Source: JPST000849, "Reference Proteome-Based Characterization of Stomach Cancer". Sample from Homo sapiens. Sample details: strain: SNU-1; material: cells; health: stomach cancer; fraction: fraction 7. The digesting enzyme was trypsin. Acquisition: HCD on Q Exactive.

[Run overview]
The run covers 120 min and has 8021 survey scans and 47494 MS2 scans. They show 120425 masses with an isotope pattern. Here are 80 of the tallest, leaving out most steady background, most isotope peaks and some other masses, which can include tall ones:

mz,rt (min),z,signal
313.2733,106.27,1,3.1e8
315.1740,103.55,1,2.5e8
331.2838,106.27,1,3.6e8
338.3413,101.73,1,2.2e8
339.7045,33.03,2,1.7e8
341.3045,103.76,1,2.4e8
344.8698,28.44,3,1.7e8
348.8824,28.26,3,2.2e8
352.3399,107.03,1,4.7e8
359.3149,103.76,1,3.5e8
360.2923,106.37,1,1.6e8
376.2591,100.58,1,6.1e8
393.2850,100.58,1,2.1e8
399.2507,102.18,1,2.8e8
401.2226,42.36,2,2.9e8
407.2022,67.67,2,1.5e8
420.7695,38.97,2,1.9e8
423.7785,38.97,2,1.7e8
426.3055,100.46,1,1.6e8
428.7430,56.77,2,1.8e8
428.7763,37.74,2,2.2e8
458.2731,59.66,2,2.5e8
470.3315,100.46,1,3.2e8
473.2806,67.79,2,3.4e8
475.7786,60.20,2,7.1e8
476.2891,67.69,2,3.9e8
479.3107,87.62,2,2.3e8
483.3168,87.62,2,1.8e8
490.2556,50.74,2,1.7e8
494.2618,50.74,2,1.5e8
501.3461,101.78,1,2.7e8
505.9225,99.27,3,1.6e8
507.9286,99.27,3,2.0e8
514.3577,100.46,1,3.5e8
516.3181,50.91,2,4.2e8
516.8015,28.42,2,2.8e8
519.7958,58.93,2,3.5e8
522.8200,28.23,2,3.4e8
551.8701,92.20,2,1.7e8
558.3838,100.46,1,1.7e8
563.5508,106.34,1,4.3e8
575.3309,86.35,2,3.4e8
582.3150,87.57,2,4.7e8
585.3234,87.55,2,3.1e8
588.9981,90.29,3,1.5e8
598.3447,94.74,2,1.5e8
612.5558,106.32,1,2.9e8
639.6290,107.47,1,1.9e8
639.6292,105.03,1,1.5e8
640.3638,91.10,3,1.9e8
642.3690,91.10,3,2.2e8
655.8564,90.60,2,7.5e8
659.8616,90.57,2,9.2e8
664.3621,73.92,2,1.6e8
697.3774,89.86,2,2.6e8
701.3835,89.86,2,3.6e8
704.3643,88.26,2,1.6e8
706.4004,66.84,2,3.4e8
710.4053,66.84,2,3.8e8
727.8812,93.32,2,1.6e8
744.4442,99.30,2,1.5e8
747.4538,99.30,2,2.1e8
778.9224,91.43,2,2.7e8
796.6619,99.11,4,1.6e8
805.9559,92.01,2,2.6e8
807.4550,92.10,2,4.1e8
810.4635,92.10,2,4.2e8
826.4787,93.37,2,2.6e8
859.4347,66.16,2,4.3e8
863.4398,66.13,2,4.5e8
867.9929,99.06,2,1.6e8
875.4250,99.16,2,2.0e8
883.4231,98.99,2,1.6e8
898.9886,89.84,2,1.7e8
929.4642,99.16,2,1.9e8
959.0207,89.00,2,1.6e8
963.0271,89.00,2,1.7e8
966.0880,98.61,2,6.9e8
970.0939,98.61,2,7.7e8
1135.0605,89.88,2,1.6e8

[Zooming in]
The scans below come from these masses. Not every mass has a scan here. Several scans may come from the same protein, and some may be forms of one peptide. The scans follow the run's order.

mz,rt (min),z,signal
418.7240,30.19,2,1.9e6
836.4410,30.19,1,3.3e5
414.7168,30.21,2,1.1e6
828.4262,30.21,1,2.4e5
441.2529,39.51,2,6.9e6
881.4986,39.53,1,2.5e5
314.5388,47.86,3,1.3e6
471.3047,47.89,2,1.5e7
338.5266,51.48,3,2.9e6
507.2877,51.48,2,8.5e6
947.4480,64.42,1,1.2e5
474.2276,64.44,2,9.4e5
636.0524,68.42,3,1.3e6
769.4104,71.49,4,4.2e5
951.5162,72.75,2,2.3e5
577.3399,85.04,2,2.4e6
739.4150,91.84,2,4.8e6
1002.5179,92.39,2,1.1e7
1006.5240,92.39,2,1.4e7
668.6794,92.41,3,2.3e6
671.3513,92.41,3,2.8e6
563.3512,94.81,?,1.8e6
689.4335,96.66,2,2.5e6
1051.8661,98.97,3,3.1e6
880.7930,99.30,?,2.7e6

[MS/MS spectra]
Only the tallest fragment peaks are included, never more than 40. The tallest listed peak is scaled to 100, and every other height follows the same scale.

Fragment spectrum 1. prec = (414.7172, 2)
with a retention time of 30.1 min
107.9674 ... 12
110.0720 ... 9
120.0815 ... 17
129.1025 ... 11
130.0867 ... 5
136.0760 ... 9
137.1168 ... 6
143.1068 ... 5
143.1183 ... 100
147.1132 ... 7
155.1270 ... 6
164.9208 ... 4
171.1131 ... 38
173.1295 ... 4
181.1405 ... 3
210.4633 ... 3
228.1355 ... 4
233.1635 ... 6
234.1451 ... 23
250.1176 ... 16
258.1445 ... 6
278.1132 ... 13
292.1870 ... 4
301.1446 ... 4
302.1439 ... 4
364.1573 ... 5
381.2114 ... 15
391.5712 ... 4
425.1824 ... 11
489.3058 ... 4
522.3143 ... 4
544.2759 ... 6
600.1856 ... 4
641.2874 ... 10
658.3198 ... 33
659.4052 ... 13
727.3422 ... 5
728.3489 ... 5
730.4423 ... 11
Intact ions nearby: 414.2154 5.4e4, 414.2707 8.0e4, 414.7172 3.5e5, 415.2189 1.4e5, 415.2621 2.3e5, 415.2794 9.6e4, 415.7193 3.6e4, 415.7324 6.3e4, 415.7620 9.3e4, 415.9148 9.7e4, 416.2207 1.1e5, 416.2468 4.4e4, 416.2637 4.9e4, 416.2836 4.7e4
Assignments: y(1) (147.1132); y(2) (234.1451); y(3) (381.2114); y(4) (544.2759); y(5) (658.3198); b(2) (171.1131); y(1)-H2O (129.1025); y(1)-NH3 (130.0867); y(5)-NH3 (641.2874); a(2) (143.1183); NY-CO internal (250.1176); NY internal (278.1132); NYF internal (425.1824); Imm-F (120.0815); Imm-Y (136.0760)
Top hit: AVNYFSK 0.98

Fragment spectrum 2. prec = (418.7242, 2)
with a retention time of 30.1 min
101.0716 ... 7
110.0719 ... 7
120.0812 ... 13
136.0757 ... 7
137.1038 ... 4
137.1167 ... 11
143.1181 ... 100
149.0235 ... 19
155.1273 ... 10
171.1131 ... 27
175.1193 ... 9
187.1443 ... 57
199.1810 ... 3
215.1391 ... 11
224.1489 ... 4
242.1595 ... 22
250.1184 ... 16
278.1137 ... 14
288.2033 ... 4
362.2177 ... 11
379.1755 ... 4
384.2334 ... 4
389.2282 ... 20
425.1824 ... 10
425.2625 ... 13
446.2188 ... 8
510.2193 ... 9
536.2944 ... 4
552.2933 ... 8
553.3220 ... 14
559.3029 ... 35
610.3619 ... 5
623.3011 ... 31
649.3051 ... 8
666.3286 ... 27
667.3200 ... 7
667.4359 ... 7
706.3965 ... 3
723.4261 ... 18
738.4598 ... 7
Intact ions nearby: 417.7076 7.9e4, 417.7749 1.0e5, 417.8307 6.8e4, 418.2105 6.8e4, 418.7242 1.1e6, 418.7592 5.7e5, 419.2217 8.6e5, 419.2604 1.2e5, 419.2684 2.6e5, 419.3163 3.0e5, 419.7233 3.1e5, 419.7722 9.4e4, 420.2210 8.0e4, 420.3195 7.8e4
Relative to scan 1, the neutral mass is about 8.01 Da heavier. Shared peaks include scan 1's b(2). Shifted by that mass: scan 1's y(1) to 155.1273, y(2) to 242.1595, y(3) to 389.2282, y(4) to 552.2933, y(5) to 666.3286.
Assignments: y(1) (155.1273); y(2) (242.1595); y(3) (389.2282); y(4) (552.2933); y(5) (666.3286); b(2) (171.1131); y(1)-H2O (137.1167); y(2)-H2O (224.1489); y(5)-NH3 (649.3051); a(2) (143.1181); NY-CO internal (250.1184); NY internal (278.1137); NYF internal (425.1824); Imm-F (120.0812); Imm-Y (136.0757)
Top hit: AVNYFSK(+8) 0.99

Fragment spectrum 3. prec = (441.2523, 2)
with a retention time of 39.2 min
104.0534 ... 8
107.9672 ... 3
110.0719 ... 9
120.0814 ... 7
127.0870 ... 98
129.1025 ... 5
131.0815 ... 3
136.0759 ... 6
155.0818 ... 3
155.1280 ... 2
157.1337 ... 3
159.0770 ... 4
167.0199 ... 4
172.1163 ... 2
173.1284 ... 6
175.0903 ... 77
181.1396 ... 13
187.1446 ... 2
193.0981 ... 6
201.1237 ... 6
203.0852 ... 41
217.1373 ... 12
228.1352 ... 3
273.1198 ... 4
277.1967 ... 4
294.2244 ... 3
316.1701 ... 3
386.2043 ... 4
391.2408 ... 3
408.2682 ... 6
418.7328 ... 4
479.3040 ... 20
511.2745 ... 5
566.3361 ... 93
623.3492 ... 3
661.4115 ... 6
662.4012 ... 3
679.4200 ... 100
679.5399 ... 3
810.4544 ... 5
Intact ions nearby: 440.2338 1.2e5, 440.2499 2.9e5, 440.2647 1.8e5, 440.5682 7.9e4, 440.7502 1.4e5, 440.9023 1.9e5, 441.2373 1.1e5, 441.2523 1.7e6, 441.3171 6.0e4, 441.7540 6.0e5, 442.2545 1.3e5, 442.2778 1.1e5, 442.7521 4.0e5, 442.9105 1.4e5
Assignments: y(1) (181.1396); y(2) (294.2244); y(3) (408.2682); y(4) (479.3040); y(5) (566.3361); y(6) (679.4200); y(7) (810.4544); b(2) (203.0852); b(3) (316.1701); y(2)-NH3 (277.1967); y(3)-NH3 (391.2408); y(6)-H2O (661.4115); a(2) (175.0903); SA-CO internal (131.0815); SA internal (159.0770); LS-CO internal (173.1284); LS internal (201.1237); NI internal (228.1352); SAN internal (273.1198); LSAN internal (386.2043); Imm-M (104.0534)
Top hit: AMLSANIR(+6) 0.99

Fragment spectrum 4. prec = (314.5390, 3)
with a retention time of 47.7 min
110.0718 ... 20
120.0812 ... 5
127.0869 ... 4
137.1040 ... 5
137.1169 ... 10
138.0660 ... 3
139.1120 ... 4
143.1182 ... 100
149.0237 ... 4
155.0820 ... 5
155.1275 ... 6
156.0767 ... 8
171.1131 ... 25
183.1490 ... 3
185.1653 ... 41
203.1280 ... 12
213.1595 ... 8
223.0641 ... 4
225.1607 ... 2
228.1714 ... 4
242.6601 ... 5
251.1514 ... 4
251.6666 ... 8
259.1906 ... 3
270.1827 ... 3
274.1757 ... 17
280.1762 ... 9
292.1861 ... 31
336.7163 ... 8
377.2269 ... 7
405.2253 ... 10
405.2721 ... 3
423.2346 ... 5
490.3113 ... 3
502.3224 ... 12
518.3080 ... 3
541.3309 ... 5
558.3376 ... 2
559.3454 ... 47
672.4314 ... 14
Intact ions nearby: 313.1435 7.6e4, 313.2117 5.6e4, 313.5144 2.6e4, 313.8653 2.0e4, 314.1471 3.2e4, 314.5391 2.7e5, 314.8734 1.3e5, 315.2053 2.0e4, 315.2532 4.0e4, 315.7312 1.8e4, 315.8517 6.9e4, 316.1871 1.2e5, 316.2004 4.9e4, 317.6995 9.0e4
Assignments: y(1) (155.1275); y(2) (292.1861); y(3) (405.2721); y(4) (502.3224); y(4)(2+) (251.6666); y(5) (559.3454); y(5)(2+) (280.1762); y(6) (672.4314); y(6)(2+) (336.7163); b(2) (171.1131); b(3) (270.1827); y(1)-H2O (137.1169); y(2)-H2O (274.1757); a(2) (143.1182); GP-CO internal (127.0869); GP internal (155.0820); LV-CO internal (185.1653); LV internal (213.1595); IH internal (251.1514); GPIH internal (405.2253); Imm-H (110.0718)
Top hit: GLVLGPIHK(+8) 0.99

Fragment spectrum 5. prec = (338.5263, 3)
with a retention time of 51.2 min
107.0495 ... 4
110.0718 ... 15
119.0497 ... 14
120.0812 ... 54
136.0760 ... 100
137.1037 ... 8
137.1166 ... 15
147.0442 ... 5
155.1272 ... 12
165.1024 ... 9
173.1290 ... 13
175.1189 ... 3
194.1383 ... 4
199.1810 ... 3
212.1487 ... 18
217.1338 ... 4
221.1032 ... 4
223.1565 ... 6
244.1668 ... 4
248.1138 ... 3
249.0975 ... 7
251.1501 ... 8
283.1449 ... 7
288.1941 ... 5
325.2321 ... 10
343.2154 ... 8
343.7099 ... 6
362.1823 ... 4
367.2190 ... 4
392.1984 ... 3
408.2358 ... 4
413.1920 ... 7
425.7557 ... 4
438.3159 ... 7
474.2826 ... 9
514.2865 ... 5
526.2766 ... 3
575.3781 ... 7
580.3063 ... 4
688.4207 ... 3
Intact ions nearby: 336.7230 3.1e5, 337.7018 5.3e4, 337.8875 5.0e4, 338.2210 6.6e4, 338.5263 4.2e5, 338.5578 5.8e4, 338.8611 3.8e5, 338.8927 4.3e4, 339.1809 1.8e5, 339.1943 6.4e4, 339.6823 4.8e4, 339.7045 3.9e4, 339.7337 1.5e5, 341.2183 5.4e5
Assignments: y(1) (155.1272); y(2) (212.1487); y(3) (325.2321); y(4) (438.3159); y(5) (575.3781); y(5)(2+) (288.1941); y(7)(2+) (425.7557); y(1)-H2O (137.1166); y(2)-H2O (194.1383); y(6)-NH3(2+) (343.7099); a(2) (283.1449); HL-CO internal (223.1565); HL internal (251.1501); FQH internal (413.1920); FQHL internal (526.2766); Imm-H (110.0718); Imm-F (120.0812); Imm-Y (136.0760)
Top hit: YFQHLLGK(+8) 0.99

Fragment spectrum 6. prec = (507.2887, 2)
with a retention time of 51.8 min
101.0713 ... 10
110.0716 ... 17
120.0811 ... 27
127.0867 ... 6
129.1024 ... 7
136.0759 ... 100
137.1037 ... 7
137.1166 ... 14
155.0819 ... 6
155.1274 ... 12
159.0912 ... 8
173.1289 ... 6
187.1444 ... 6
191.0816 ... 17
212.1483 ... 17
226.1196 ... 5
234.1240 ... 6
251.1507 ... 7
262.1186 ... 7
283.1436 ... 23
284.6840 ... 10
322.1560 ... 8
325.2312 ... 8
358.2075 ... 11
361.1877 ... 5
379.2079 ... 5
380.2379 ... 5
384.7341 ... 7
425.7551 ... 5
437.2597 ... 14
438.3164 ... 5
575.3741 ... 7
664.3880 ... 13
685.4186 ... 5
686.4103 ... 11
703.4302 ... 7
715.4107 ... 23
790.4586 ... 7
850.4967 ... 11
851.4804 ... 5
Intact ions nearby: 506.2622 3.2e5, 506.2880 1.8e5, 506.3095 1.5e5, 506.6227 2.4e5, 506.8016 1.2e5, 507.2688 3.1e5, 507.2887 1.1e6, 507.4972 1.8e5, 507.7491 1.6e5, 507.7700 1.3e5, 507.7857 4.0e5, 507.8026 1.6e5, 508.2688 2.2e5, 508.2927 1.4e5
Same neutral mass as scan 5, at another charge. Recurring here: scan 5's y(1), y(2), y(3), y(4), y(5) and y(7)(2+).
Assignments: y(1) (155.1274); y(2) (212.1483); y(3) (325.2312); y(4) (438.3164); y(5) (575.3741); y(6) (703.4302); y(7) (850.4967); y(7)(2+) (425.7551); y(1)-H2O (137.1166); y(6)-NH3 (686.4103); a(2) (283.1436); HL internal (251.1507); QHL internal (379.2079); Imm-Q (101.0713); Imm-H (110.0716); Imm-F (120.0811); Imm-Y (136.0759)
Top hit: YFQHLLGK(+8) 0.99

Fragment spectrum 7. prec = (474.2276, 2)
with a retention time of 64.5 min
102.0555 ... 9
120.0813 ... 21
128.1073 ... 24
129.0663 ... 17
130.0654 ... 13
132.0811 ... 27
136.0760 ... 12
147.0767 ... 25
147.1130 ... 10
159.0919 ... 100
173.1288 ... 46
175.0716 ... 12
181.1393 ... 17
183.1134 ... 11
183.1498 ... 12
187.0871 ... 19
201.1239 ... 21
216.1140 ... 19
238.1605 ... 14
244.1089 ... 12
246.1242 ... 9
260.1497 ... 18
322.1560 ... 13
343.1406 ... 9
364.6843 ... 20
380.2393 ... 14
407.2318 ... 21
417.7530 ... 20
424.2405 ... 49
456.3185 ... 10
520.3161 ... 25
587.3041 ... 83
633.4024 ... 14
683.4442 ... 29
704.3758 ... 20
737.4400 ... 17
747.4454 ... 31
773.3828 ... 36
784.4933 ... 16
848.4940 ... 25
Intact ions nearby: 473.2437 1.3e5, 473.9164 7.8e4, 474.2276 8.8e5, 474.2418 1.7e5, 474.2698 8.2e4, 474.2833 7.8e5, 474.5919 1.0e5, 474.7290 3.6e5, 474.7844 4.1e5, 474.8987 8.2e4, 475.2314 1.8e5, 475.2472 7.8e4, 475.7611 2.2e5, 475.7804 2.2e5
Assignments: y(1) (181.1393); y(2) (238.1605); y(3) (424.2405); y(4) (587.3041); y(5) (773.3828); b(2) (175.0716); b(3)-H2O (343.1406); a(2) (147.0767); Imm-Y (136.0760); Imm-W (159.0919)
Top hit: SSWYWGR(+6) 0.99

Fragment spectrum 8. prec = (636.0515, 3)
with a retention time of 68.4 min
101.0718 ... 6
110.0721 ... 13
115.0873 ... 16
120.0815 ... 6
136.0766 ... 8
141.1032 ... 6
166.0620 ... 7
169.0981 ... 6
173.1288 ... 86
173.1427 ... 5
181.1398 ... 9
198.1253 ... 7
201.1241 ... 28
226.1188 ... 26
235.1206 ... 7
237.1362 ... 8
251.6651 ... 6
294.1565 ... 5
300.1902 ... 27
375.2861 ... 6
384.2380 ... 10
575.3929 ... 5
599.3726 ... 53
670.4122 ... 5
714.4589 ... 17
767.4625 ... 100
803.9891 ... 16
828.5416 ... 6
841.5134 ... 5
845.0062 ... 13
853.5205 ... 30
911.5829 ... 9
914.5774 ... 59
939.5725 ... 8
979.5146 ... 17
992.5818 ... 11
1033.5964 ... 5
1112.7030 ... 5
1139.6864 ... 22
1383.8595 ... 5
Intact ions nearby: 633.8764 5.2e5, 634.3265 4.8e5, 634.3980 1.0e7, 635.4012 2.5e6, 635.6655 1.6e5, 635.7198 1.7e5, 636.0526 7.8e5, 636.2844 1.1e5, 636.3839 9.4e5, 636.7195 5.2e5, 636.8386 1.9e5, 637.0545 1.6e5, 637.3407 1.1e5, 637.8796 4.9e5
Assignments: y(1) (181.1398); y(4)(2+) (251.6651); y(5) (599.3726); y(6) (670.4122); y(7) (767.4625); y(7)(2+) (384.2380); y(9) (992.5818); y(14)(2+) (803.9891); y(15)(2+) (853.5205); b(2) (201.1241); b(3) (300.1902); b(5) (575.3929); b(8) (914.5774); b(10) (1139.6864); y(15)-NH3(2+) (845.0062); a(2) (173.1288); PA-CO internal (141.1032); PA internal (169.0981); PQ-CO internal (198.1253); PQ internal (226.1188); PH internal (235.1206); Imm-Q (101.0718); Imm-H (110.0721)
Top hit: SIVIR(+6)PLEPQPAPHLAR(+6) 0.99

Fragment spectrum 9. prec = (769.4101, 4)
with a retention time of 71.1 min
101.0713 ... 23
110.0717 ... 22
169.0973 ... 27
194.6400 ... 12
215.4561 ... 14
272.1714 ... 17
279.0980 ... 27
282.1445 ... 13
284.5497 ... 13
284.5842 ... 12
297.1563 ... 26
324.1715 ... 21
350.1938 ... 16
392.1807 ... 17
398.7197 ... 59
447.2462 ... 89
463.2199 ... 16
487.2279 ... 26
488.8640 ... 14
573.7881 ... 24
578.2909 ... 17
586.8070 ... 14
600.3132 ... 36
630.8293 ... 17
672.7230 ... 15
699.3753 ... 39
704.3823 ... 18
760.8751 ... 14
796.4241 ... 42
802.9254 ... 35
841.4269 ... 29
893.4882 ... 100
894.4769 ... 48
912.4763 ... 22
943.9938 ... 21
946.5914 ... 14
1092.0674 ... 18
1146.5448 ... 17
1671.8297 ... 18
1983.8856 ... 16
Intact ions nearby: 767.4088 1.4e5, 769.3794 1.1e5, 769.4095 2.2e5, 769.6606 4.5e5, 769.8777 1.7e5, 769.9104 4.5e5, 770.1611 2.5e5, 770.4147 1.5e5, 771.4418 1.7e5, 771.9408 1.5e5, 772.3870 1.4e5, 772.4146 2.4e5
Assignments: y(7) (699.3753); y(7)(2+) (350.1938); y(8) (796.4241); y(8)(2+) (398.7197); y(9) (893.4882); y(9)(2+) (447.2462); b(3) (324.1715); b(4) (487.2279); b(5) (600.3132); b(11)(2+) (578.2909); b(15)(2+) (802.9254); y(12)-NH3(2+) (586.8070); b(2)-H2O (169.0973); PPS internal (282.1445); PAQ internal (297.1563); Imm-Q (101.0713); Imm-H (110.0717)
Top hit: VSHYIINSSGPRPPVPPSPAQPPPGVSPSR 0.90

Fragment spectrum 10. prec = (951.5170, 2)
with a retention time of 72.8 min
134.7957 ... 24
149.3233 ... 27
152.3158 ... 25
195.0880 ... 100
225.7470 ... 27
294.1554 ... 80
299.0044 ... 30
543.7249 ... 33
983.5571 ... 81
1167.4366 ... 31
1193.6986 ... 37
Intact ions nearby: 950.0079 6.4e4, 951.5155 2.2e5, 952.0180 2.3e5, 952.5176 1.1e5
Assignments: y(9) (983.5571); y(11) (1193.6986); b(2) (195.0880); b(3) (294.1554)
Top hit: GHVTQDAPIPGSPLYTIK(+8) 0.60; none of these 0.40

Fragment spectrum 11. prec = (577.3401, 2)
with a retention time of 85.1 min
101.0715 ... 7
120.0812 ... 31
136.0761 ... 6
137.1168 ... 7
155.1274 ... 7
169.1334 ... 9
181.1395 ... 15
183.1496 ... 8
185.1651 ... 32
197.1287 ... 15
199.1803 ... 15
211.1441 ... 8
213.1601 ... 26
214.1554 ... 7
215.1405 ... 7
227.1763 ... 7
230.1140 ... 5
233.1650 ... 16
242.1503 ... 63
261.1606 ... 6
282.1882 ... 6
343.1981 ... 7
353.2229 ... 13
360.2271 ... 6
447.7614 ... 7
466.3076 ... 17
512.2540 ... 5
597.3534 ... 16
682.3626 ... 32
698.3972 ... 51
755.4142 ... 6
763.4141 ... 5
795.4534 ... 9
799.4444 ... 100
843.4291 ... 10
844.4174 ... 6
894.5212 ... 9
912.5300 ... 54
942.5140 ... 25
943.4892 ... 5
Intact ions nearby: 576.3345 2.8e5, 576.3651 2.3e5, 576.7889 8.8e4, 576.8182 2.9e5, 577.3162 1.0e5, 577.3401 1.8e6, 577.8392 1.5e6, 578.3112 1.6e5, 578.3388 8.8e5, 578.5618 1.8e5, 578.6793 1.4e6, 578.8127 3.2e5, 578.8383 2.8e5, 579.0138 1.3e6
Assignments: y(1) (181.1395); y(2) (282.1882); y(3) (353.2229); y(4) (466.3076); y(5) (597.3534); y(6) (698.3972); y(7) (799.4444); y(8) (912.5300); b(3) (242.1503); y(8)-H2O (894.5212); y(8)-H2O(2+) (447.7614); a(2) (101.0715); a(3) (214.1554); LT-H2O internal (197.1287); IL-CO internal (199.1803); LT internal (215.1405); IL internal (227.1763)
Top hit: GAILTTMLATR(+6) 0.99

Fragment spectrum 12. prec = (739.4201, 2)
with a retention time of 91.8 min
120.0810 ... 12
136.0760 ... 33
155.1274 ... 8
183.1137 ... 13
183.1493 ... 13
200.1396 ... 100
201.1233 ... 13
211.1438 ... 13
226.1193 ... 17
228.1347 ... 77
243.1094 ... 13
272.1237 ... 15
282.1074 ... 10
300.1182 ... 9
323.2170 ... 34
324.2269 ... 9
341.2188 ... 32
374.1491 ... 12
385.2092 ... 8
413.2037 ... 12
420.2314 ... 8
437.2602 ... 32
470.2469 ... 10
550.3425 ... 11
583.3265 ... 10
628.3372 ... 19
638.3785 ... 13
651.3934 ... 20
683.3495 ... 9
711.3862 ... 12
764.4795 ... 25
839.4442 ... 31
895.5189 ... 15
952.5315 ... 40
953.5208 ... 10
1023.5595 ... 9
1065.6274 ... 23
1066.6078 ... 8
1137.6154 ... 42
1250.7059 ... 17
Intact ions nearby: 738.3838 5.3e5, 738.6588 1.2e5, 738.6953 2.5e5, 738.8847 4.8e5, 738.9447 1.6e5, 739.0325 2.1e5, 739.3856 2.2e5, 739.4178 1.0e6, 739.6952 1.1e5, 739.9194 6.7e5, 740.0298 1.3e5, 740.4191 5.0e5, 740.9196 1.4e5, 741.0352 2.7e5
Assignments: y(1) (155.1274); y(3) (323.2170); y(4) (437.2602); y(5) (550.3425); y(6) (651.3934); y(7) (764.4795); y(8) (895.5189); y(10) (1137.6154); y(11) (1250.7059); b(2) (228.1347); b(3) (341.2188); b(5) (583.3265); y(4)-NH3 (420.2314); a(2) (200.1396); NQ internal (243.1094); NQM internal (374.1491)
Top hit: NLINQMLTINPAK(+8) 0.99

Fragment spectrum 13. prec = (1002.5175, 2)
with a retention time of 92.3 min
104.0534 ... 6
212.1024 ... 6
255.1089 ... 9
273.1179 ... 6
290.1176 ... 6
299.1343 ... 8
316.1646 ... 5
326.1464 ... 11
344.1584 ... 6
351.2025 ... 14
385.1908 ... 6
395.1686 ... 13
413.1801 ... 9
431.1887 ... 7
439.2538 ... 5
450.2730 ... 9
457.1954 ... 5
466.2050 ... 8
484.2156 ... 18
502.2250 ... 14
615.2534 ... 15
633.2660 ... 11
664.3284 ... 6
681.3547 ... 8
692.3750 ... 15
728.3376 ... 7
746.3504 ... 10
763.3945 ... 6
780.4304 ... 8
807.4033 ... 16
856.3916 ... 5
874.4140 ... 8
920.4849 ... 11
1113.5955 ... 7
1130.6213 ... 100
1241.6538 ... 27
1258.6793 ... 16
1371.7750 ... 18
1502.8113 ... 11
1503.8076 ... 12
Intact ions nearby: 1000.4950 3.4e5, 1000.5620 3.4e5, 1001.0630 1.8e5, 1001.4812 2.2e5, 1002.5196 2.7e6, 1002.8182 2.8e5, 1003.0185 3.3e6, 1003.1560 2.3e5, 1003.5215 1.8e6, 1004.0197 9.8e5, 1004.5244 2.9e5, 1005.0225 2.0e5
Assignments: y(3) (351.2025); y(4) (450.2730); y(6) (692.3750); y(7) (807.4033); y(8) (920.4849); y(10) (1130.6213); y(11) (1258.6793); y(12) (1371.7750); y(13) (1502.8113); b(4) (273.1179); b(5) (344.1584); b(6) (431.1887); b(7) (502.2250); b(8) (633.2660); b(9) (746.3504); b(10) (874.4140); y(10)-NH3 (1113.5955); y(11)-NH3 (1241.6538); b(4)-H2O (255.1089); b(5)-H2O (326.1464); b(6)-H2O (413.1801); b(7)-H2O (484.2156); b(8)-H2O (615.2534); b(9)-H2O (728.3376); b(10)-H2O (856.3916); a(5) (316.1646); SAM internal (290.1176); PLLD internal (439.2538); PLLDNQ internal (681.3547); Imm-M (104.0534); y(13) M+1 (1503.8076)
Top hit: AGGSASAMLQPLLDNQVGFK 0.99

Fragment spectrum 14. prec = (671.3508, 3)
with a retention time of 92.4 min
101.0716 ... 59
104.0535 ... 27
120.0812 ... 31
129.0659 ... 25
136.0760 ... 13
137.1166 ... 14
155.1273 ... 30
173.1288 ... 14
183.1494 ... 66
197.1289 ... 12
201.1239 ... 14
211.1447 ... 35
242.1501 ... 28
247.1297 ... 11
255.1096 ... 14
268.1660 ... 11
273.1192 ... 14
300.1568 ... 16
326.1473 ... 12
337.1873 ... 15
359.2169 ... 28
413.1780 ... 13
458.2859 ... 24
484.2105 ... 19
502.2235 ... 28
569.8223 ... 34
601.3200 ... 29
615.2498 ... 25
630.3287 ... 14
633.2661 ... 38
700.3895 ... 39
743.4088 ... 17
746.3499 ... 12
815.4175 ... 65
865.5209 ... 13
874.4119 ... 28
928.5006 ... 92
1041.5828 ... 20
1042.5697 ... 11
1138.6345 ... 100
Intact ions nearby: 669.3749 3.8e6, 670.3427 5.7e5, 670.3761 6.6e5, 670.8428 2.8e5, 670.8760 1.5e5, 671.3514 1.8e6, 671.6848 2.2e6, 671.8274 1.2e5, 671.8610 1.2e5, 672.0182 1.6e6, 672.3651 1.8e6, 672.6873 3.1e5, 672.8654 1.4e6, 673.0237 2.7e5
Relative to scan 13, this peptide measures about 8.01 Da heavier. Shared peaks include that scan's b(4), b(7), b(8), b(9) and b(10). Moved by the same mass: scan 13's y(3) to 359.2169, y(4) to 458.2859, y(6) to 700.3895, y(7) to 815.4175, y(8) to 928.5006.
Assignments: y(1) (155.1273); y(3) (359.2169); y(4) (458.2859); y(6) (700.3895); y(7) (815.4175); y(8) (928.5006); y(9) (1041.5828); y(10) (1138.6345); y(10)(2+) (569.8223); b(2) (129.0659); b(4) (273.1192); b(7) (502.2235); b(8) (633.2661); b(9) (746.3499); b(10) (874.4119); y(1)-H2O (137.1166); b(4)-H2O (255.1096); b(5)-H2O (326.1473); b(6)-H2O (413.1780); b(7)-H2O (484.2105); b(8)-H2O (615.2498); a(2) (101.0716); PL-CO internal (183.1494); PL internal (211.1447); LQ internal (242.1501); Imm-M (104.0535); Imm-F (120.0812)
Top hit: AGGSASAMLQPLLDNQVGFK(+8) 0.99

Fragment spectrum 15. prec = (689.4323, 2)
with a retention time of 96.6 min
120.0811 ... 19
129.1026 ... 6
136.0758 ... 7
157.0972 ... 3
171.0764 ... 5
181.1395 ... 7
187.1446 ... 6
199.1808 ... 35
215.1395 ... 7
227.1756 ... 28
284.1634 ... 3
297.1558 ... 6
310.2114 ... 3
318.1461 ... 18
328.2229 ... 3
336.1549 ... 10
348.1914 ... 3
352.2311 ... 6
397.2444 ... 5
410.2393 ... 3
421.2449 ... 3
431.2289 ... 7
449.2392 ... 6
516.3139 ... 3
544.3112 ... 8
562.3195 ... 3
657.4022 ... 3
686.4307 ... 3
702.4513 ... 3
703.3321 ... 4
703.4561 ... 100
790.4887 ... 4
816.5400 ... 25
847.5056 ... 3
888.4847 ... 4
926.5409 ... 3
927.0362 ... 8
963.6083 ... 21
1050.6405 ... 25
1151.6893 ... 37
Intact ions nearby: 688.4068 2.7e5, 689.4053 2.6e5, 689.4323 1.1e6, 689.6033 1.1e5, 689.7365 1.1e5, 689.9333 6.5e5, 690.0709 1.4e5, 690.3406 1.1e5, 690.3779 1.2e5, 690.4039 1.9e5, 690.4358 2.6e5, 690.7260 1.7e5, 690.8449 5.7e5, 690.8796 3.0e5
Assignments: y(1) (181.1395); y(6) (703.4561); y(6)(2+) (352.2311); y(7) (816.5400); y(8) (963.6083); y(9) (1050.6405); y(10) (1151.6893); b(2) (227.1756); b(3) (328.2229); b(5) (562.3195); y(6)-NH3 (686.4307); b(3)-H2O (310.2114); b(4)-H2O (397.2444); b(5)-H2O (544.3112); b(6)-H2O (657.4022); a(2) (199.1808); LT-CO internal (187.1446); LT internal (215.1395); PAQ internal (297.1558); TSF-H2O internal (318.1461); TSF internal (336.1549); SFL internal (348.1914); LPAQ internal (410.2393); LTSF internal (449.2392); Imm-F (120.0811)
Top hit: LLTSFLPAQLLR(+6) 0.99

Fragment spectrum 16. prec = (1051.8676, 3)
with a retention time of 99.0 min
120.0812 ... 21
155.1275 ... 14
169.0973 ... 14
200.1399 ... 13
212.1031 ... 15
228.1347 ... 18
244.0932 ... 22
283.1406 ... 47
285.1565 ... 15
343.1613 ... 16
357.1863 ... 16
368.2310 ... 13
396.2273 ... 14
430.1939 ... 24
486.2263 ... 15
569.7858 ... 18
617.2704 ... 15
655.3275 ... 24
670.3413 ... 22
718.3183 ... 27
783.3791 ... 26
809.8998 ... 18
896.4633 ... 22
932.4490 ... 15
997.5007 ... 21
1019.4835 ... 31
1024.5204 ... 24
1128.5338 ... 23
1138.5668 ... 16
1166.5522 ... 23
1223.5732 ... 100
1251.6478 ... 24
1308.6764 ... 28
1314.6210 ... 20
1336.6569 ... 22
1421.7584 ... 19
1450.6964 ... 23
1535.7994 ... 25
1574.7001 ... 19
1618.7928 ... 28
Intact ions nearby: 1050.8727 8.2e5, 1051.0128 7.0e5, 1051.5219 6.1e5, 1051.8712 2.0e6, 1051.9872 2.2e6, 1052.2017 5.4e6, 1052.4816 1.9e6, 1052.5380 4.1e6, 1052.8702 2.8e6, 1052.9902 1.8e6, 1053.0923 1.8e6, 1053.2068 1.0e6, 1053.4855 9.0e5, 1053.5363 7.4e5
Assignments: y(1) (155.1275); y(3) (357.1863); y(4) (486.2263); y(5) (617.2704); y(6) (718.3183); y(8) (932.4490); y(9) (1019.4835); y(10) (1166.5522); y(11) (1223.5732); y(12) (1336.6569); y(13) (1450.6964); y(15) (1618.7928); y(15)(2+) (809.8998); b(5) (655.3275); b(6) (783.3791); b(7) (896.4633); b(8) (1024.5204); b(9) (1138.5668); b(9)(2+) (569.7858); b(10) (1251.6478); b(11) (1308.6764); b(12) (1421.7584); b(13) (1535.7994); PA internal (169.0973); NL-CO internal (200.1399); NP internal (212.1031); NL internal (228.1347); NPA internal (283.1406); NLG internal (285.1565); INPA internal (396.2273); Imm-F (120.0812)
Top hit: FQEHLQLQNLGINPANIGFSTLTMESDK(+8) 0.99

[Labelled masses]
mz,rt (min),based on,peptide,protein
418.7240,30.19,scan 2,AVNYFSK(+8),CLTC
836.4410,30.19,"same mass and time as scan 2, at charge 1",AVNYFSK(+8),CLTC
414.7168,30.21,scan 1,AVNYFSK,CLTC
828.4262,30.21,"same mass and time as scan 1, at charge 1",AVNYFSK,CLTC
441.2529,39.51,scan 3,AMLSANIR(+6),CLTC (or a close relative)
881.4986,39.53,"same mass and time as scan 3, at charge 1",AMLSANIR(+6),CLTC (or a close relative)
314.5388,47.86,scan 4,GLVLGPIHK(+8),SLC3A2
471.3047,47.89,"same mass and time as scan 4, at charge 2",GLVLGPIHK(+8),SLC3A2
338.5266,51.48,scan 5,YFQHLLGK(+8),HYOU1
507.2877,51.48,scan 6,YFQHLLGK(+8),HYOU1
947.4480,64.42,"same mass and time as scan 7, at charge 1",SSWYWGR(+6),CRK
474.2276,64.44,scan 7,SSWYWGR(+6),CRK
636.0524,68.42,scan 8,SIVIR(+6)PLEPQPAPHLAR(+6),EFTUD2
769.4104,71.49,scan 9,VSHYIINSSGPRPPVPPSPAQPPPGVSPSR,CRK
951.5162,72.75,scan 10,GHVTQDAPIPGSPLYTIK(+8) (uncertain),"EFTUD2, if the peptide is right"
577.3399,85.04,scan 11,GAILTTMLATR(+6),CAMK2B (or a close relative)
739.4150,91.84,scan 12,NLINQMLTINPAK(+8),CAMK2B (or a close relative)
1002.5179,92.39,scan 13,AGGSASAMLQPLLDNQVGFK,PSMB1
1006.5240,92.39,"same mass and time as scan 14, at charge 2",AGGSASAMLQPLLDNQVGFK(+8),PSMB1
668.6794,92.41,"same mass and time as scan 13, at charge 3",AGGSASAMLQPLLDNQVGFK,PSMB1
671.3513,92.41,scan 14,AGGSASAMLQPLLDNQVGFK(+8),PSMB1
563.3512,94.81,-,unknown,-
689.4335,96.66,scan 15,LLTSFLPAQLLR(+6),SLC3A2
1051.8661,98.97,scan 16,FQEHLQLQNLGINPANIGFSTLTMESDK(+8),CLTC
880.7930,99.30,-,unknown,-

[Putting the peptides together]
- Scans 1, 2, 3 and 16: 3 peptides of Clathrin heavy chain 1 (CLTC, Q00610). These scans cover residues 9-36, 669-676 and 1435-1441 of its 1675 residues. 1 of the peptides could also come from a close relative.
- Scans 4 and 15: 2 peptides of Amino acid transporter heavy chain SLC3A2 (SLC3A2, P08195). These scans cover residues 258-266 and 440-451 of its 630 residues.
- Scans 7 and 9: 2 peptides of Adapter molecule crk (CRK, P46108). These scans cover residues 11-17 and 57-86 of its 304 residues.
- Scans 11 and 12: 2 peptides of Calcium/calmodulin-dependent protein kinase type II subunit beta (CAMK2B, Q13554). These scans cover residues 247-259 and 302-312 of its 666 residues. Each could also come from a close relative.